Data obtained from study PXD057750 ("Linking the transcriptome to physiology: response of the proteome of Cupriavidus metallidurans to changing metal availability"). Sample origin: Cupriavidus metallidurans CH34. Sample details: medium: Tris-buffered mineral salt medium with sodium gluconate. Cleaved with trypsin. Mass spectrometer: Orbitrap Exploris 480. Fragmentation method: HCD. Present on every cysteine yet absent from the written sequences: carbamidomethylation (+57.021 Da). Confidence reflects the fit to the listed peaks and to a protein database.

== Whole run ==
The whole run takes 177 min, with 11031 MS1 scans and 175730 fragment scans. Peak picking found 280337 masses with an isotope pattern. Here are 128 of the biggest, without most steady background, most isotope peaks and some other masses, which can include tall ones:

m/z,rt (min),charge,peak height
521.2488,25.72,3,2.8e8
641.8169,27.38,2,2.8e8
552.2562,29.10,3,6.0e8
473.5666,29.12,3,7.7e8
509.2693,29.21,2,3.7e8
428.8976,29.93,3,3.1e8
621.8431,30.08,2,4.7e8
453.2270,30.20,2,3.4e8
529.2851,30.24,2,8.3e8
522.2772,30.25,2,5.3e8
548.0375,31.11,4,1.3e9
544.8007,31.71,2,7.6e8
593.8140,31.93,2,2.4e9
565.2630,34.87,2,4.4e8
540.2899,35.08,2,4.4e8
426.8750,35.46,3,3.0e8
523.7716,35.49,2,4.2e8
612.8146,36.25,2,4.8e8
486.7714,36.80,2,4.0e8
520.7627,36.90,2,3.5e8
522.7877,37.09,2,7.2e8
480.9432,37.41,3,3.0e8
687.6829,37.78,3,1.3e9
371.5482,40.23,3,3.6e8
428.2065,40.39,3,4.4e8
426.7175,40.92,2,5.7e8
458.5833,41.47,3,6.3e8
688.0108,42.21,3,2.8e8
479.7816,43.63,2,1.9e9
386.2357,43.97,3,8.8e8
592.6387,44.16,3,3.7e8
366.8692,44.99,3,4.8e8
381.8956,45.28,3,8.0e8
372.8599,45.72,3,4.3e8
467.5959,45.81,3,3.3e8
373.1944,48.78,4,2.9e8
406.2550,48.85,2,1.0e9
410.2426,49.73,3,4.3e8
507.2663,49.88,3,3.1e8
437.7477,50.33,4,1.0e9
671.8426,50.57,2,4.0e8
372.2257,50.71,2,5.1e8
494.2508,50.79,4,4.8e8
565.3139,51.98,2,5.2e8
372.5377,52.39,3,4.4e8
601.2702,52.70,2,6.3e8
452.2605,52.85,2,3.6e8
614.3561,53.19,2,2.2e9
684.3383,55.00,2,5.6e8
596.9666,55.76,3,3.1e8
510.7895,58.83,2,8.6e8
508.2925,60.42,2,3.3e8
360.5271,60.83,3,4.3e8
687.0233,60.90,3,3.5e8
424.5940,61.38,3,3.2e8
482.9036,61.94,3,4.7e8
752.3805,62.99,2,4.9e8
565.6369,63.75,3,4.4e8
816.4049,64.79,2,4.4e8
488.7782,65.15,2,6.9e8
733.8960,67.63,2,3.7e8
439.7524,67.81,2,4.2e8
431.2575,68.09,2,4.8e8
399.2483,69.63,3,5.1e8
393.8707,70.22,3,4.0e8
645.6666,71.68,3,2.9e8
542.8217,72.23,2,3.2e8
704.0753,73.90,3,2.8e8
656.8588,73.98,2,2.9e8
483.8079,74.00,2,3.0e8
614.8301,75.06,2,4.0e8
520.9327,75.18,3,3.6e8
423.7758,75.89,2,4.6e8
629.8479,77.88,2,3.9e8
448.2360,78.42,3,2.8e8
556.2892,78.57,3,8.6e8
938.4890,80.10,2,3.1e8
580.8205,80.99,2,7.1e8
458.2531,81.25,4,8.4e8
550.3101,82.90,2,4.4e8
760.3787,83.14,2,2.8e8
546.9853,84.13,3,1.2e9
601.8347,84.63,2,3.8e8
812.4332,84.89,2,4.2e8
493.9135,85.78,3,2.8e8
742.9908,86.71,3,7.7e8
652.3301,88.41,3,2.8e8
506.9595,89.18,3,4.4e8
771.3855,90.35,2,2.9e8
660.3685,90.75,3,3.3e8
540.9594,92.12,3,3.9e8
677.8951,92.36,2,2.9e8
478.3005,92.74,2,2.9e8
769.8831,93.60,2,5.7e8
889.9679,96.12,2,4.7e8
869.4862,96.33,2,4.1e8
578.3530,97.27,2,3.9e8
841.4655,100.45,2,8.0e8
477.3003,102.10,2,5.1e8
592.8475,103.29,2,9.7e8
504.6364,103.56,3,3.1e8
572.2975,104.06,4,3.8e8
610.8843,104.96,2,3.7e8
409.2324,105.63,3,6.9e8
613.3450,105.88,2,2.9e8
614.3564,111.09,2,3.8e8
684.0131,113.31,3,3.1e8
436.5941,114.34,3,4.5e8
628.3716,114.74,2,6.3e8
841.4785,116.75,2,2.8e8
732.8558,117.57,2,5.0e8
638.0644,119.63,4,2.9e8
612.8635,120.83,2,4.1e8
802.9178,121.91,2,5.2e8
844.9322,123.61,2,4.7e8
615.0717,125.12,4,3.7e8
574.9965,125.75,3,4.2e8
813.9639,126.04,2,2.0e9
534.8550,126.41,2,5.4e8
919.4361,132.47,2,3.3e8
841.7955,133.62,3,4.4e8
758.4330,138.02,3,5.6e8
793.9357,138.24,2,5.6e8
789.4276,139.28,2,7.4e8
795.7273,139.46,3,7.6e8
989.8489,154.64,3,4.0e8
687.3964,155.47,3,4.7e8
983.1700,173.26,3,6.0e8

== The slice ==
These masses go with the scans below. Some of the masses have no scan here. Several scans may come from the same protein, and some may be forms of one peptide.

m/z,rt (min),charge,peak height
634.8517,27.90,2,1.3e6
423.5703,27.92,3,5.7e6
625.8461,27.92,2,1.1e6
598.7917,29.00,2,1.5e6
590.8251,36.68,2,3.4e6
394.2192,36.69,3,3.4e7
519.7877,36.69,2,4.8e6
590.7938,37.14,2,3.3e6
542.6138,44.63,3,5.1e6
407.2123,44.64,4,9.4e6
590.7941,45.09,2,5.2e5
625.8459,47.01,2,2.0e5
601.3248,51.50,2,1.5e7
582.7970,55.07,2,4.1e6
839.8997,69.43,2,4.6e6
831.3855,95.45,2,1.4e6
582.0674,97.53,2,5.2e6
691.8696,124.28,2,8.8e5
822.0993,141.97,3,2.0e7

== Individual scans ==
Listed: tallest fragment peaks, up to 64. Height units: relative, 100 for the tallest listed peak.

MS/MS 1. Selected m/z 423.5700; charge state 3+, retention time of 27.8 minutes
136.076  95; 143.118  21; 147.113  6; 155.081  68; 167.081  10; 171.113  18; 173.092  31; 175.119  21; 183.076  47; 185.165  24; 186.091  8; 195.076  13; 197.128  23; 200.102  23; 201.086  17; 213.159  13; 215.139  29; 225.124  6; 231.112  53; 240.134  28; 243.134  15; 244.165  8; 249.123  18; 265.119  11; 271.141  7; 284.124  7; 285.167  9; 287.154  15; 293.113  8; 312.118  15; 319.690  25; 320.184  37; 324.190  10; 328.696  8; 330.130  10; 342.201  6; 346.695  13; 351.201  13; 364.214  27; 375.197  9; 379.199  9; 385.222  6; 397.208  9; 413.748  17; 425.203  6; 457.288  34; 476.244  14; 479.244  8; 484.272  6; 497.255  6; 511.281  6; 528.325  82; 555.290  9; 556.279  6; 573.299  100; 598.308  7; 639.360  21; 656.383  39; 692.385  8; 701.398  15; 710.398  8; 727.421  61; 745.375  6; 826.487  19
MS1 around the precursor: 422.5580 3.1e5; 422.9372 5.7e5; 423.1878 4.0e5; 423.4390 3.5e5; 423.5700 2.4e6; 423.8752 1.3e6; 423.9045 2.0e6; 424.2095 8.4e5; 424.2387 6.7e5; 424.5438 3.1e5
Sequence: EAEIVAQAGRPK
Confidence: 99%
Alternatives: none
From: Protein translocase subunit SecA (secA, Q1LIN6)
Peak assignments:
* 147.113 = y1
* 173.092 = a2
* 183.076 = b2-H2O
* 201.086 = b2
* 244.165 = y2
* 271.141 = int. AQA
* 285.167 = int. AGR
* 312.118 = b3-H2O
* 320.184 = y6-NH3^2
* 324.190 = int. EIV-H2O
* 328.696 = y6^2
* 330.130 = b3
* 342.201 = int. EIV
* 364.214 = y7^2
* 413.748 = y8^2
* 425.203 = b4-H2O
* 457.288 = y4
* 528.325 = y5
* 639.360 = y6-NH3
* 656.383 = y6
* 710.398 = y7-NH3
* 727.421 = y7
* 826.487 = y8
Probably co-isolated: EFYEKPTAER, 3+, precursor 423.88. Ions: y1 175.119, y3 375.197, y4 476.244, y5 573.299, y6 701.398

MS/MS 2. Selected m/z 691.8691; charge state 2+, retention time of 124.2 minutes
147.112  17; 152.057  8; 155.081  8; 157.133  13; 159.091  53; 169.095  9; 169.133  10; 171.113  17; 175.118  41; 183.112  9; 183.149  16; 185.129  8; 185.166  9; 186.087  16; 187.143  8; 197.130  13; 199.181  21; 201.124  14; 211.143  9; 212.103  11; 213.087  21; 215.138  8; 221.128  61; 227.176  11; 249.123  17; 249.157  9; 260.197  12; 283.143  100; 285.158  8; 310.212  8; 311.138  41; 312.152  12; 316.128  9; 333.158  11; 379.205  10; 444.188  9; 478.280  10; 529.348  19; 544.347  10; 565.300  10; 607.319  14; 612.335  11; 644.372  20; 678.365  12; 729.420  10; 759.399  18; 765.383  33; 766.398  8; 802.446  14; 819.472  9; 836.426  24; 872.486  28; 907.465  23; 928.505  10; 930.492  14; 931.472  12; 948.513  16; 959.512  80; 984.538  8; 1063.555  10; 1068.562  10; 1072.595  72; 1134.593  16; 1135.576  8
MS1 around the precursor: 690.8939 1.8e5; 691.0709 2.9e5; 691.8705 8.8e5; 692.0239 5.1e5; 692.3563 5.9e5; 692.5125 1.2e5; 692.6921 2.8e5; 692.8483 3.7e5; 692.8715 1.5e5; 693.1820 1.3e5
Sequence: FYLSLDDQLLR
Confidence: 99%
Alternatives: none
From: Protein translocase subunit SecA (secA, Q1LIN6)
Peak assignments:
* 175.118 = y1
* 283.143 = a2
* 311.138 = b2
* 529.348 = y4
* 644.372 = y5
* 759.399 = y6
* 872.486 = y7
* 959.512 = y8
* 1072.595 = y9

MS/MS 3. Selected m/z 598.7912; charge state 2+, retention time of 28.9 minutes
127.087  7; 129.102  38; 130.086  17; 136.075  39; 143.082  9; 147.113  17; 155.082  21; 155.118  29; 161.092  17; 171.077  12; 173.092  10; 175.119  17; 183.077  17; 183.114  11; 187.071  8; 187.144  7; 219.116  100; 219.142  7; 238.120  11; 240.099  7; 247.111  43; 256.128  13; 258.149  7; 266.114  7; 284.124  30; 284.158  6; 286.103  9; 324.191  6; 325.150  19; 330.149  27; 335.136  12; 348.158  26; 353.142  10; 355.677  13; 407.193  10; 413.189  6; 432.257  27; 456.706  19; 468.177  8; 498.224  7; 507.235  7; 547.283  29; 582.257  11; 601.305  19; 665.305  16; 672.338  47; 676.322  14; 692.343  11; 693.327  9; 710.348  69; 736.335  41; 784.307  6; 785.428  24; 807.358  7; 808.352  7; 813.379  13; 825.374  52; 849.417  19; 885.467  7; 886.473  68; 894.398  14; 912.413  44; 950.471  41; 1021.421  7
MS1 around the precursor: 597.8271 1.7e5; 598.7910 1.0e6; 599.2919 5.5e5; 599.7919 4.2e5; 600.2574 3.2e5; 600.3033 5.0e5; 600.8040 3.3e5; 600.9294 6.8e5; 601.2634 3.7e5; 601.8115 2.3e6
Sequence: M[Oxidation]VTIATNM[Oxidation]AGR
Confidence: 99%
Alternatives: none
From: Protein translocase subunit SecA (secA, Q1LIN6)
Peak assignments:
* 175.119 = y1
* 183.114 = b2-CH4SO
* 219.116 = a2
* 247.111 = b2
* 284.158 = b3-CH4SO
* 330.149 = b3-H2O
* 348.158 = b3
* 601.305 = y6-CH4SO
* 665.305 = y6
* 672.338 = y7-CH4SO
* 736.335 = y7
* 785.428 = y8-CH4SO
* 849.417 = y8
* 886.473 = y9-CH4SO
* 894.398 = b8
* 950.471 = y9

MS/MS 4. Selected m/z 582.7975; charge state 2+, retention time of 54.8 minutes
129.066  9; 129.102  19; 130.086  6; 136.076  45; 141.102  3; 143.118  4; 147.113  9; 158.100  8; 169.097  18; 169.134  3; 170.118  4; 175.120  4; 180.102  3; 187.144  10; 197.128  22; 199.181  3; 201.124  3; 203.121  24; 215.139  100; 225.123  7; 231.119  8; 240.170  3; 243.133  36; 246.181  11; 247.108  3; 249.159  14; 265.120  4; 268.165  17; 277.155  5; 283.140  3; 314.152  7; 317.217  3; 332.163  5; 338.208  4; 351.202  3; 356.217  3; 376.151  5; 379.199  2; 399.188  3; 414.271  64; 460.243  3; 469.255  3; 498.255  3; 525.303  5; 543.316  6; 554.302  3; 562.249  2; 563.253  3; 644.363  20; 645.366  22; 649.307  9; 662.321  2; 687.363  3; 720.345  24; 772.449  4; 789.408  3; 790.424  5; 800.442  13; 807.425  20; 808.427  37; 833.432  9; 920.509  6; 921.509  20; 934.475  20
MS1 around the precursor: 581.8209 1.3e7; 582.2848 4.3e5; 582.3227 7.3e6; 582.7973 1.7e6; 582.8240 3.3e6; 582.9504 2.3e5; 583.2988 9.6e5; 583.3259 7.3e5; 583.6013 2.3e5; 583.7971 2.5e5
Sequence: MVTIATNMAGR
Confidence: 90%
Alternatives: none
From: Protein translocase subunit SecA (secA, Q1LIN6)
Peak assignments:
* 175.120 = y1
* 203.121 = a2
* 231.119 = b2
* 314.152 = b3-H2O
* 332.163 = b3
* 649.307 = y6
* 720.345 = y7
* 833.432 = y8
* 934.475 = y9
Probably co-isolated: EIIYTEPAVK, 2+, precursor 581.82. Ions: y1 147.113, b2 243.133, y2 246.181, y3 317.217, b3 356.217, y4 414.271, y5 543.316, y6 644.363, y7 807.425, y8 920.509

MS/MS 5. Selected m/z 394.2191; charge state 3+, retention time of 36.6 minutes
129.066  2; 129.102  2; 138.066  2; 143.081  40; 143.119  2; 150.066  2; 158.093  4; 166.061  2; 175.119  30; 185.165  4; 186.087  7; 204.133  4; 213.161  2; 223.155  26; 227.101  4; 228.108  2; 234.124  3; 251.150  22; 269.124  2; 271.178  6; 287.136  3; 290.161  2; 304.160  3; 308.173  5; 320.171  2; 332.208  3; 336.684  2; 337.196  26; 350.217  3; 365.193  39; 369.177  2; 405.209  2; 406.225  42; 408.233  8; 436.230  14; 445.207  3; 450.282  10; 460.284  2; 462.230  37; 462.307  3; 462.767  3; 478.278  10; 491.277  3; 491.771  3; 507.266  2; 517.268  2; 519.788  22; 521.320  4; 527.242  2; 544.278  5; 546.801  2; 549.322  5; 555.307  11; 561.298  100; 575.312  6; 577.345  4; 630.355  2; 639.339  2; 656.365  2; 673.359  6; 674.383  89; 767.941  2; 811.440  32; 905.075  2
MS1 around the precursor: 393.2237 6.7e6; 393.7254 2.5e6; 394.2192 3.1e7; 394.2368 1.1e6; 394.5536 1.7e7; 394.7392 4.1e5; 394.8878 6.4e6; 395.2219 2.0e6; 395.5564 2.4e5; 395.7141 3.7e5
Sequence: AAGGLHIVGTER
Confidence: 99%
Alternatives: none
From: Protein translocase subunit SecA (secA, Q1LIN6)
Peak assignments:
* 129.066 = int. AG
* 143.081 = b2
* 158.093 = y1-NH3
* 175.119 = y1
* 185.165 = int. IV-CO
* 186.087 = int. AGG
* 213.161 = int. IV
* 223.155 = int. LH-CO
* 251.150 = int. LH
* 287.136 = y2-NH3
* 304.160 = y2
* 308.173 = int. GLH
* 350.217 = int. HIV
* 365.193 = int. GGLH
* 405.209 = y3
* 406.225 = y7^2
* 445.207 = y4-NH3
* 462.230 = y4
* 462.767 = y8^2
* 491.277 = y9^2
* 507.266 = b6
* 519.788 = y10^2
* 555.307 = y11^2
* 561.298 = y5
* 656.365 = y6-H2O
* 674.383 = y6
* 811.440 = y7

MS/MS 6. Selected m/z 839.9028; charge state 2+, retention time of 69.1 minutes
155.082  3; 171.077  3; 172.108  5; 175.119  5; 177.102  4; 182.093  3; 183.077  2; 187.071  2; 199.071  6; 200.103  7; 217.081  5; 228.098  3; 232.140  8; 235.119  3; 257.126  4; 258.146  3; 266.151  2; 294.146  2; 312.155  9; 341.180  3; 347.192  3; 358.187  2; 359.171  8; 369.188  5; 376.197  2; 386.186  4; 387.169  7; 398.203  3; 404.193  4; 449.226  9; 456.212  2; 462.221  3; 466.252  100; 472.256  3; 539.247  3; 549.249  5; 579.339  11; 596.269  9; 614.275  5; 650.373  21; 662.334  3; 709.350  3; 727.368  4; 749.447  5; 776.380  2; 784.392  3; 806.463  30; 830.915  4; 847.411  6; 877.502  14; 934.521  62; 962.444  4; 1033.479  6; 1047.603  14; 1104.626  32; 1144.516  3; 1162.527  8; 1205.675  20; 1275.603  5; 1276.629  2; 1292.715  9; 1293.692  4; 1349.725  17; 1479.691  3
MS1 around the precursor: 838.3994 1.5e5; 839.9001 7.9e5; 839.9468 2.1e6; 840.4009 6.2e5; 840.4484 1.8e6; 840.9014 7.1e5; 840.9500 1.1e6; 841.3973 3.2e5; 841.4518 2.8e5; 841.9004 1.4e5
Sequence: QAGFIEADANLSDAEK
Confidence: 99%
Alternatives: none
From: Protein translocase subunit SecA (secA, Q1LIN6)
Peak assignments:
* 172.108 = a2
* 182.093 = b2-H2O
* 183.077 = b2-NH3
* 200.103 = b2
* 257.126 = b3
* 258.146 = y2-H2O
* 347.192 = y3
* 376.197 = a4
* 386.186 = b4-H2O
* 387.169 = b4-NH3
* 404.193 = b4
* 462.221 = y4
* 549.249 = y5
* 662.334 = y6
* 776.380 = y7
* 847.411 = y8
* 962.444 = y9
* 1033.479 = y10
* 1144.516 = y11-H2O
* 1162.527 = y11
* 1275.603 = y12
* 1479.691 = y14
Probably co-isolated: ESLGSTGLGAGVAIPHGR, 2+, precursor 839.95. Ions: y1 175.119, b2 217.081, y2 232.140, y4 466.252, y5 579.339, y6 650.373, y8 806.463, y9 877.502, y10 934.521, y11 1047.603, y12 1104.626, y13 1205.675, y15 1349.725

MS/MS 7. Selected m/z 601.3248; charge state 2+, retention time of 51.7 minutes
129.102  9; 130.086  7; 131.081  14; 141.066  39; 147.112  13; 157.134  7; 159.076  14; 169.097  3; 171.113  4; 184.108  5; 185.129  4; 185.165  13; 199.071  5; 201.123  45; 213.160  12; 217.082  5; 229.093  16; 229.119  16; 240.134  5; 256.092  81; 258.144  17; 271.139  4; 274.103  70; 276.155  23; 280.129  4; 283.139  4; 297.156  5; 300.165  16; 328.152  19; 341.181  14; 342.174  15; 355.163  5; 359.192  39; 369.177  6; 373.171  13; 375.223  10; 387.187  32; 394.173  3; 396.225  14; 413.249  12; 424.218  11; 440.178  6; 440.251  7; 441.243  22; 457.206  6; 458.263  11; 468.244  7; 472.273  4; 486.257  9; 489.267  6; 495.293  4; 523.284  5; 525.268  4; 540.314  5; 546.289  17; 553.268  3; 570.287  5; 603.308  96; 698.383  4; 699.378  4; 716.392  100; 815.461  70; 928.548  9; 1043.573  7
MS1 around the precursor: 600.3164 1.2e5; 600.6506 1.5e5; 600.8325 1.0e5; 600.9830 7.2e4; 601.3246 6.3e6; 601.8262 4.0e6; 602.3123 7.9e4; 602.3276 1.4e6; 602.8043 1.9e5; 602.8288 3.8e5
Sequence: GTDIVLGGNVEK
Confidence: 99%
Alternatives: none
From: Protein translocase subunit SecA (secA, Q1LIN6)
Peak assignments:
* 129.102 = y1-H2O
* 130.086 = y1-NH3
* 131.081 = a2
* 141.066 = b2-H2O
* 147.112 = y1
* 159.076 = b2
* 171.113 = int. LG
* 185.165 = int. IV-CO
* 199.071 = int. TD-H2O
* 201.123 = int. DI-CO
* 213.160 = int. IV
* 217.082 = int. TD
* 229.093 = int. GGN
* 229.119 = int. DI
* 256.092 = b3-H2O
* 258.144 = y2-H2O
* 271.139 = int. GNV
* 274.103 = b3
* 276.155 = y2
* 342.174 = int. LGGN
* 359.192 = a4
* 369.177 = b4-H2O
* 375.223 = y3
* 387.187 = b4
* 458.263 = a5
* 468.244 = b5-H2O
* 486.257 = b5
* 489.267 = y4
* 546.289 = y5
* 603.308 = y6
* 698.383 = y7-H2O
* 716.392 = y7
* 815.461 = y8
* 928.548 = y9
* 1043.573 = y10

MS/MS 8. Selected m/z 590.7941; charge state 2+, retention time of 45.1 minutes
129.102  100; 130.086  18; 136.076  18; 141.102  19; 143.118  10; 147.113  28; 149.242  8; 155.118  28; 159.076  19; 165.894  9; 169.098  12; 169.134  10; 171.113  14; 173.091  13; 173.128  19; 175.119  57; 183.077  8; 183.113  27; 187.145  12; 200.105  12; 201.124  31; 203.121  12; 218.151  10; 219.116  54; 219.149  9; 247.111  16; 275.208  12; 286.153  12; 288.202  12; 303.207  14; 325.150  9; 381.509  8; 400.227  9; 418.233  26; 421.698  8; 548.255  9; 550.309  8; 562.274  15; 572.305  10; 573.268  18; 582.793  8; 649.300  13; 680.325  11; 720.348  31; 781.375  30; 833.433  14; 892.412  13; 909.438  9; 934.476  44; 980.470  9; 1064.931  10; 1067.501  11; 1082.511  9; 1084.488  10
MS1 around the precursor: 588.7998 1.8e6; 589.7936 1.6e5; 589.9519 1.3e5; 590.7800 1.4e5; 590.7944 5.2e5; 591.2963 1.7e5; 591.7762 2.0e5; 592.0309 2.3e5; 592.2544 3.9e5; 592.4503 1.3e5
Relative to scan 3, the neutral mass is about 15.99 Da lighter. The peaks in common include scan 3's b2 and y1. Moved by the same mass: scan 3's y6 to 649.300, y7 to 720.348, y8 to 833.433, y9 to 934.476.
Sequence: M[Oxidation]VTIATNMAGR
Confidence: 99%
Alternatives: none
From: Protein translocase subunit SecA (secA, Q1LIN6)
Peak assignments:
* 175.119 = y1
* 183.113 = b2-CH4SO
* 219.116 = a2
* 247.111 = b2
* 286.153 = y3-NH3
* 548.255 = y5
* 649.300 = y6
* 720.348 = y7
* 833.433 = y8
* 934.476 = y9

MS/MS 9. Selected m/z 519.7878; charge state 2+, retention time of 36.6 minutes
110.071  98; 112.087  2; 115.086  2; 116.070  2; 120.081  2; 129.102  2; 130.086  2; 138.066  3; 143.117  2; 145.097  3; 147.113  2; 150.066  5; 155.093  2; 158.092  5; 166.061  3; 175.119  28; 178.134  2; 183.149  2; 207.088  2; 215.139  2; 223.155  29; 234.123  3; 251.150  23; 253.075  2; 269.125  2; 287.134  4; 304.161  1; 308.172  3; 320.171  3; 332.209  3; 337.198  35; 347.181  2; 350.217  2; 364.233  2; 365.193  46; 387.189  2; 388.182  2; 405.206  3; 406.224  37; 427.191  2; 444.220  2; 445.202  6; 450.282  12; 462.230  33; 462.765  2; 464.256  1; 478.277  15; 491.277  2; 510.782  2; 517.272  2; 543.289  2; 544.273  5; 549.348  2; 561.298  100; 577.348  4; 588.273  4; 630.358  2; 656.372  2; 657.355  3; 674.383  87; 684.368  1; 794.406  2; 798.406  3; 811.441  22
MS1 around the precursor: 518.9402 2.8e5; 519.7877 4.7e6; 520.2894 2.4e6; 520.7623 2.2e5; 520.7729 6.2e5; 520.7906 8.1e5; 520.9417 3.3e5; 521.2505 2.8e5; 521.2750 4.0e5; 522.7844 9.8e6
Compared with scan 5, the neutral mass is about 142.07 Da lighter. The two peak together, so the shorter may have broken off the longer in the ion source. Recurring here: that scan's y3, y4, y5, y6, y7, y7^2, y8^2 and y9^2. Shifted by that mass: that scan's b6 to 365.193 (b4 here).
Sequence: GGLHIVGTER
Confidence: 99%
Alternatives: none
From: Protein translocase subunit SecA (secA, Q1LIN6)
Peak assignments:
* 110.071 = imm(H)
* 112.087 = imm(R-NH3)
* 158.092 = y1-NH3
* 175.119 = y1
* 223.155 = int. LH-CO
* 251.150 = int. LH
* 287.134 = y2-NH3
* 304.161 = y2
* 308.172 = int. GLH
* 337.198 = a4
* 347.181 = b4-H2O
* 350.217 = int. HIV
* 364.233 = int. LHI
* 365.193 = b4
* 387.189 = int. VGTE
* 388.182 = y3-NH3
* 405.206 = y3
* 406.224 = y7^2
* 444.220 = y4-H2O
* 445.202 = y4-NH3
* 450.282 = a5
* 462.230 = y4
* 462.765 = y8^2
* 478.277 = b5
* 491.277 = y9^2
* 510.782 = precursor-H2O^2
* 543.289 = y5-H2O
* 544.273 = y5-NH3
* 549.348 = a6
* 561.298 = y5
* 577.348 = b6
* 656.372 = y6-H2O
* 657.355 = y6-NH3
* 674.383 = y6
* 811.441 = y7

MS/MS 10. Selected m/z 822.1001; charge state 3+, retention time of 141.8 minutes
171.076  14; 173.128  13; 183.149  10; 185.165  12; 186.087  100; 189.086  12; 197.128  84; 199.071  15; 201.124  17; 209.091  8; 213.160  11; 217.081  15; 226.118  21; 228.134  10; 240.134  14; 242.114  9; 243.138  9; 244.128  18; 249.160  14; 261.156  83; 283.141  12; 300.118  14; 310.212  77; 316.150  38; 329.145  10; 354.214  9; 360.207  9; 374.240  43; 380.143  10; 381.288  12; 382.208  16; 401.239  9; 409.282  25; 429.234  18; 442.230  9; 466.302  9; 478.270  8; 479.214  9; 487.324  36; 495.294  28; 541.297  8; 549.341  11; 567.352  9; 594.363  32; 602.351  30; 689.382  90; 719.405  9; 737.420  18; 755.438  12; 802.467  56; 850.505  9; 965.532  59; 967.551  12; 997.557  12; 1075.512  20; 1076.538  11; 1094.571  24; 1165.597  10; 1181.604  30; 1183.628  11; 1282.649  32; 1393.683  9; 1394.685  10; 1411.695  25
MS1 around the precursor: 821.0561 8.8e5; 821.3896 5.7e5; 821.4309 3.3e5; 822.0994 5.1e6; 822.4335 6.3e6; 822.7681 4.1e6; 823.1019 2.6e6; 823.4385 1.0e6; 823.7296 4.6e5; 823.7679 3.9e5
Sequence: GQPVLVGTTSIETSEYLSDLLNK
Confidence: 99%
Alternatives: none
From: Protein translocase subunit SecA (secA, Q1LIN6)
Peak assignments:
* 171.076 = int. TS-H2O
* 173.128 = int. SI-CO
* 185.165 = int. VL-CO
* 186.087 = b2
* 189.086 = int. TS
* 197.128 = int. PV
* 199.071 = int. SE-H2O
* 201.124 = int. SI
* 213.160 = int. VL
* 217.081 = int. SE
* 226.118 = int. QP
* 228.134 = int. LN
* 244.128 = y2-NH3
* 261.156 = y2
* 283.141 = b3
* 310.212 = int. PVL
* 316.150 = int. LSD
* 354.214 = a4
* 374.240 = y3
* 380.143 = int. SEY
* 382.208 = b4
* 409.282 = int. PVLV
* 429.234 = int. LSDL
* 466.302 = int. PVLVG
* 478.270 = b5-NH3
* 479.214 = int. YLSD
* 487.324 = y4
* 495.294 = b5
* 567.352 = int. PVLVGT
* 594.363 = b6
* 602.351 = y5
* 689.382 = y6
* 802.467 = y7
* 965.532 = y8
* 1094.571 = y9
* 1181.604 = y10
* 1282.649 = y11
* 1393.683 = y12-H2O
* 1394.685 = y12-H2O iso1
* 1411.695 = y12

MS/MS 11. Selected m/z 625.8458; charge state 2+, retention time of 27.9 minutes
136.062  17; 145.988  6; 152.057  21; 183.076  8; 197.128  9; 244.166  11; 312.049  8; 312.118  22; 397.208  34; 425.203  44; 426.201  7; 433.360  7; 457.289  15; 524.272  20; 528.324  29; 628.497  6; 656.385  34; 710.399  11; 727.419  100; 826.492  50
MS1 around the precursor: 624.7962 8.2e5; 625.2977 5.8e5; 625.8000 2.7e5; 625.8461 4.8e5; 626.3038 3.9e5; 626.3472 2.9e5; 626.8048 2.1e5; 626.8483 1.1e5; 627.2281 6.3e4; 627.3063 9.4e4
Compared with scan 1, the neutral mass is about 18.01 Da lighter. Recurring here: scan 1's y2, y4, y5, y6, y7 and y8. Shifted by that mass: scan 1's b2 to 183.076, b3 to 312.118.
Sequence: [Glu->pyro-Glu]-EAEIVAQAGRPK
Confidence: 75%
Alternatives: none
From: Protein translocase subunit SecA (secA, Q1LIN6), if the peptide is right
Peak assignments:
* 183.076 = b2
* 244.166 = y2
* 312.118 = b3
* 397.208 = a4
* 425.203 = b4
* 457.289 = y4
* 524.272 = b5
* 528.324 = y5
* 656.385 = y6
* 710.399 = y7-NH3
* 727.419 = y7
* 826.492 = y8

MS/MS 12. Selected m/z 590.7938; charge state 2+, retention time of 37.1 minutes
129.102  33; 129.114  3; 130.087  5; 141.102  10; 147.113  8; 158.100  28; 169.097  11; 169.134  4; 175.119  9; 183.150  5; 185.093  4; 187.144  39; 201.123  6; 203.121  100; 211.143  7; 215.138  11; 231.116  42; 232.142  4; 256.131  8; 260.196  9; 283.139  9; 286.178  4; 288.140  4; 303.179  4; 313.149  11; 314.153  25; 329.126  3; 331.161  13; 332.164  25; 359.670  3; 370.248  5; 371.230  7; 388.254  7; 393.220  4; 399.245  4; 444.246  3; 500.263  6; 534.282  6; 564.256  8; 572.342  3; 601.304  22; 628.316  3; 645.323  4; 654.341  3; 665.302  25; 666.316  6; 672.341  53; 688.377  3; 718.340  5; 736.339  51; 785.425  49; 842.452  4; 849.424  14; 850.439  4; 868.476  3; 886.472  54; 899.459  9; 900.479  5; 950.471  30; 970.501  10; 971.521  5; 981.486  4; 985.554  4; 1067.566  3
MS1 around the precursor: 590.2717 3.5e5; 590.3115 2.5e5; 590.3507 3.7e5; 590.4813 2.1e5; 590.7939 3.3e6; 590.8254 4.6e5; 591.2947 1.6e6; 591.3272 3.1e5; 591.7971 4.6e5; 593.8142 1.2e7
Relative to scan 3, this peptide measures about 15.99 Da lighter. Shared peaks include scan 3's y1, y6, y7, y8 and y9. Moved by the same mass: that scan's b2 to 231.116, b3 to 332.164.
Sequence: MVTIATNM[Oxidation]AGR
Confidence: 99%
Alternatives: none
From: Protein translocase subunit SecA (secA, Q1LIN6)
Peak assignments:
* 129.114 = imm(R)
* 175.119 = y1
* 203.121 = a2
* 231.116 = b2
* 232.142 = y2
* 286.178 = int. TIA
* 303.179 = y3
* 314.153 = b3-H2O
* 332.164 = b3
* 359.670 = y7-H2O^2
* 564.256 = y5
* 601.304 = y6-CH4SO
* 665.302 = y6
* 672.341 = y7-CH4SO
* 736.339 = y7
* 785.425 = y8-CH4SO
* 849.424 = y8
* 886.472 = y9-CH4SO
* 950.471 = y9

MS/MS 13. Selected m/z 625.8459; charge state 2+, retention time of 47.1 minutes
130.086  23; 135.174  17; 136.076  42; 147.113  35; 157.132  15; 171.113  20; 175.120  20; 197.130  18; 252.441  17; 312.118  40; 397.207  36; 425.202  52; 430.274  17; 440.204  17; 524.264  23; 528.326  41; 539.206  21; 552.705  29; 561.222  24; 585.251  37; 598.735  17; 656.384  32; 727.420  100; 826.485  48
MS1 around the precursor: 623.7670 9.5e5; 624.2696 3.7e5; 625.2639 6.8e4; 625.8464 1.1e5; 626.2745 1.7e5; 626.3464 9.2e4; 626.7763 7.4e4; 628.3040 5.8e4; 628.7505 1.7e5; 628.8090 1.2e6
Against scan 1, this peptide measures about 18.01 Da lighter. Shared peaks include that scan's y1, y5, y6, y7 and y8. Shifted by that mass: that scan's b3 to 312.118.
Sequence: [Glu->pyro-Glu]-EAEIVAQAGRPK
Confidence: 75%
Alternatives: none
From: Protein translocase subunit SecA (secA, Q1LIN6), if the peptide is right
Peak assignments:
* 130.086 = y1-NH3
* 147.113 = y1
* 171.113 = int. VA
* 312.118 = b3
* 397.207 = a4
* 425.202 = b4
* 524.264 = b5
* 528.326 = y5
* 656.384 = y6
* 727.420 = y7
* 826.485 = y8

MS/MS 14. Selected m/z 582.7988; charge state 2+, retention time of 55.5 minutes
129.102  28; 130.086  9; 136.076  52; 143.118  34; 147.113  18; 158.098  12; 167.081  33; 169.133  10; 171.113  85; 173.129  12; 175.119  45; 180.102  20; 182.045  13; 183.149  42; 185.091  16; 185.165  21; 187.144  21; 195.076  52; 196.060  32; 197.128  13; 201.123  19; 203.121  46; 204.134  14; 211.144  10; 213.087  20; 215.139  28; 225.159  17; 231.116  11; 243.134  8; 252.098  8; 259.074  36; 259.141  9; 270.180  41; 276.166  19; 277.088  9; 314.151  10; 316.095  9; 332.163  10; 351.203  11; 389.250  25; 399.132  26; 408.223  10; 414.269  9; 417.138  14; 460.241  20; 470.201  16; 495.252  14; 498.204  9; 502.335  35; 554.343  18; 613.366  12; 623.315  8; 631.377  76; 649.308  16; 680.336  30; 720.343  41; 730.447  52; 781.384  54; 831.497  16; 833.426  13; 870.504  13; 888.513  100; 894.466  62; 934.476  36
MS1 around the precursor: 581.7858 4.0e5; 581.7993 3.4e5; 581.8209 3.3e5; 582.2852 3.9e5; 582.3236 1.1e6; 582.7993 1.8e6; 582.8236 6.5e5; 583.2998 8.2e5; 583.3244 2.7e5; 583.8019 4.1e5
Sequence: EM[Oxidation]GTVELLTR
Confidence: 90%
Alternatives: none
From: RNA polymerase sigma factor RpoD (rpoD1, Q1LK43)
Peak assignments:
* 175.119 = y1
* 213.087 = b2-CH4SO
* 259.074 = b2-H2O
* 259.141 = y2-NH3
* 276.166 = y2
* 277.088 = b2
* 316.095 = b3-H2O
* 389.250 = y3
* 502.335 = y4
* 613.366 = y5-H2O
* 631.377 = y5
* 730.447 = y6
* 831.497 = y7
* 870.504 = y8-H2O
* 888.513 = y8
Probably co-isolated: VAVITGGASGFGK, 2+, precursor 582.32. Ions: y1 147.113, b2 171.113, y2 204.134, b3 270.180, y3 351.203, y4 408.223, y5 495.252, y7 623.315, y8 680.336, y9 781.384, y10 894.466

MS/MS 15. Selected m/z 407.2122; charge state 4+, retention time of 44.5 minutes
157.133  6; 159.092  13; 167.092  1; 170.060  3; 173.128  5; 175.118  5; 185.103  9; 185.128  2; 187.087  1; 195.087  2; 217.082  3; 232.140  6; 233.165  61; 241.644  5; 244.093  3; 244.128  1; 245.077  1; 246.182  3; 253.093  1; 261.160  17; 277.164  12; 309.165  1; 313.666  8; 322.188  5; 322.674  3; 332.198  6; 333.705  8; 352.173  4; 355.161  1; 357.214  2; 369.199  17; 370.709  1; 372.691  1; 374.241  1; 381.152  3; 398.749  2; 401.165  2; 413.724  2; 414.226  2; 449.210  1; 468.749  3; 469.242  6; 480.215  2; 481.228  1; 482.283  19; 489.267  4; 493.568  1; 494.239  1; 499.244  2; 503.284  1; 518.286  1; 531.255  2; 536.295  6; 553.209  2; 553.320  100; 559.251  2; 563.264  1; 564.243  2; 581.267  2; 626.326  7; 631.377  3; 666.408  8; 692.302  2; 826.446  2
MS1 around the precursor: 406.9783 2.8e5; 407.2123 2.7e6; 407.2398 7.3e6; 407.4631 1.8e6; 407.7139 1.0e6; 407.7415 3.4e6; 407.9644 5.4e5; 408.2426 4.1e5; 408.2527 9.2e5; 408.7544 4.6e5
Sequence: LKDEWQSLHDQVK
Confidence: 90%
Alternatives: none
From: Protein translocase subunit SecA (secA, Q1LIN6)
Peak assignments:
* 159.092 = imm(W)
* 246.182 = y2
* 313.666 = y5^2
* 357.214 = b3
* 374.241 = y3
* 413.724 = y7^2
* 468.749 = y8-H2O^2
* 469.242 = y8-NH3^2
* 489.267 = y4
* 626.326 = y5
* 826.446 = y7

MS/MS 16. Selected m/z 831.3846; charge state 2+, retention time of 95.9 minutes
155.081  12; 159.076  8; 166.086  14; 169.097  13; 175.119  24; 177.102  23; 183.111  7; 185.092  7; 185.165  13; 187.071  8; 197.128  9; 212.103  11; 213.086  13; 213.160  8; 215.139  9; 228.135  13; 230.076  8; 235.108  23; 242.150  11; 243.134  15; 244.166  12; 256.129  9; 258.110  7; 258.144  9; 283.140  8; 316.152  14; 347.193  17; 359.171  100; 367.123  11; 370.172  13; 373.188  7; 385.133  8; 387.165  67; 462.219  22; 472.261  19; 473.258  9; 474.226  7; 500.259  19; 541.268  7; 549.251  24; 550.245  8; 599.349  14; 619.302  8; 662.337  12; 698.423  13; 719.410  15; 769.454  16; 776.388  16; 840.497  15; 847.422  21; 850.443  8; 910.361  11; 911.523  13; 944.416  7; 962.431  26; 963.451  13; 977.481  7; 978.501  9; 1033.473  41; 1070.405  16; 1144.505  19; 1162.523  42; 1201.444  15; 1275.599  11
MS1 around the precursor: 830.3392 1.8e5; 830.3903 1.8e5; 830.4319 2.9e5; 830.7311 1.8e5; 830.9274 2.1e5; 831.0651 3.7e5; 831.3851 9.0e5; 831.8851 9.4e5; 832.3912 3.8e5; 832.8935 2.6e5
Relative to scan 6, this peptide measures about 17.04 Da lighter. Recurring here: scan 6's y5, y6, y7, y8, y9, y10, y11 and y12. Moved by the same mass: that scan's b4 to 387.165.
Sequence: [Gln->pyro-Glu]-QAGFIEADANLSDAEK
Confidence: 99%
Alternatives: none
From: Protein translocase subunit SecA (secA, Q1LIN6)
Peak assignments:
* 155.081 = a2
* 212.103 = a3
* 258.110 = int. ADA
* 258.144 = y2-H2O
* 316.152 = int. LSD
* 347.193 = y3
* 359.171 = a4
* 387.165 = b4
* 462.219 = y4
* 500.259 = b5
* 549.251 = y5
* 662.337 = y6
* 776.388 = y7
* 847.422 = y8
* 944.416 = y9-H2O
* 962.431 = y9
* 1033.473 = y10
* 1144.505 = y11-H2O
* 1162.523 = y11
* 1275.599 = y12

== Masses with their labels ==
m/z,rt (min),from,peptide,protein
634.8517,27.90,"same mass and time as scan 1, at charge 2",EAEIVAQAGRPK,secA
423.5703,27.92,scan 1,EAEIVAQAGRPK,secA
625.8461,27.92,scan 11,[Glu->pyro-Glu]-EAEIVAQAGRPK (uncertain),"secA, if the peptide is right"
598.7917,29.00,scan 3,M[Oxidation]VTIATNM[Oxidation]AGR,secA
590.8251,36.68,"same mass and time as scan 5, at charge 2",AAGGLHIVGTER,secA
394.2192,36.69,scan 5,AAGGLHIVGTER,secA
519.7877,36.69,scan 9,GGLHIVGTER,secA
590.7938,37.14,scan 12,MVTIATNM[Oxidation]AGR,secA
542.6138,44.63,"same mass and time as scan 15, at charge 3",LKDEWQSLHDQVK,secA
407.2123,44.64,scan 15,LKDEWQSLHDQVK,secA
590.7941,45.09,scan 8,M[Oxidation]VTIATNMAGR,secA
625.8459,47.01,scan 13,[Glu->pyro-Glu]-EAEIVAQAGRPK (uncertain),"secA, if the peptide is right"
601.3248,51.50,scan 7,GTDIVLGGNVEK,secA
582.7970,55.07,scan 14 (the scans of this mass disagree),EM[Oxidation]GTVELLTR,rpoD1
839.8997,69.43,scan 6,QAGFIEADANLSDAEK,secA
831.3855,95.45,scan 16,[Gln->pyro-Glu]-QAGFIEADANLSDAEK,secA
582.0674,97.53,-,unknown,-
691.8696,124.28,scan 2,FYLSLDDQLLR,secA
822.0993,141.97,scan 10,GQPVLVGTTSIETSEYLSDLLNK,secA

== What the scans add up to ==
- Scans 1, 2, 3, 4, 5, 6, 7, 8, 9, 10, 12, 15 and 16: 9 peptides of Protein translocase subunit SecA (secA, Q1LIN6). These scans cover residues 452-474, 490-540, 547-571 and 596-606 of its 930 residues. Scans 11 and 13 may belong here too.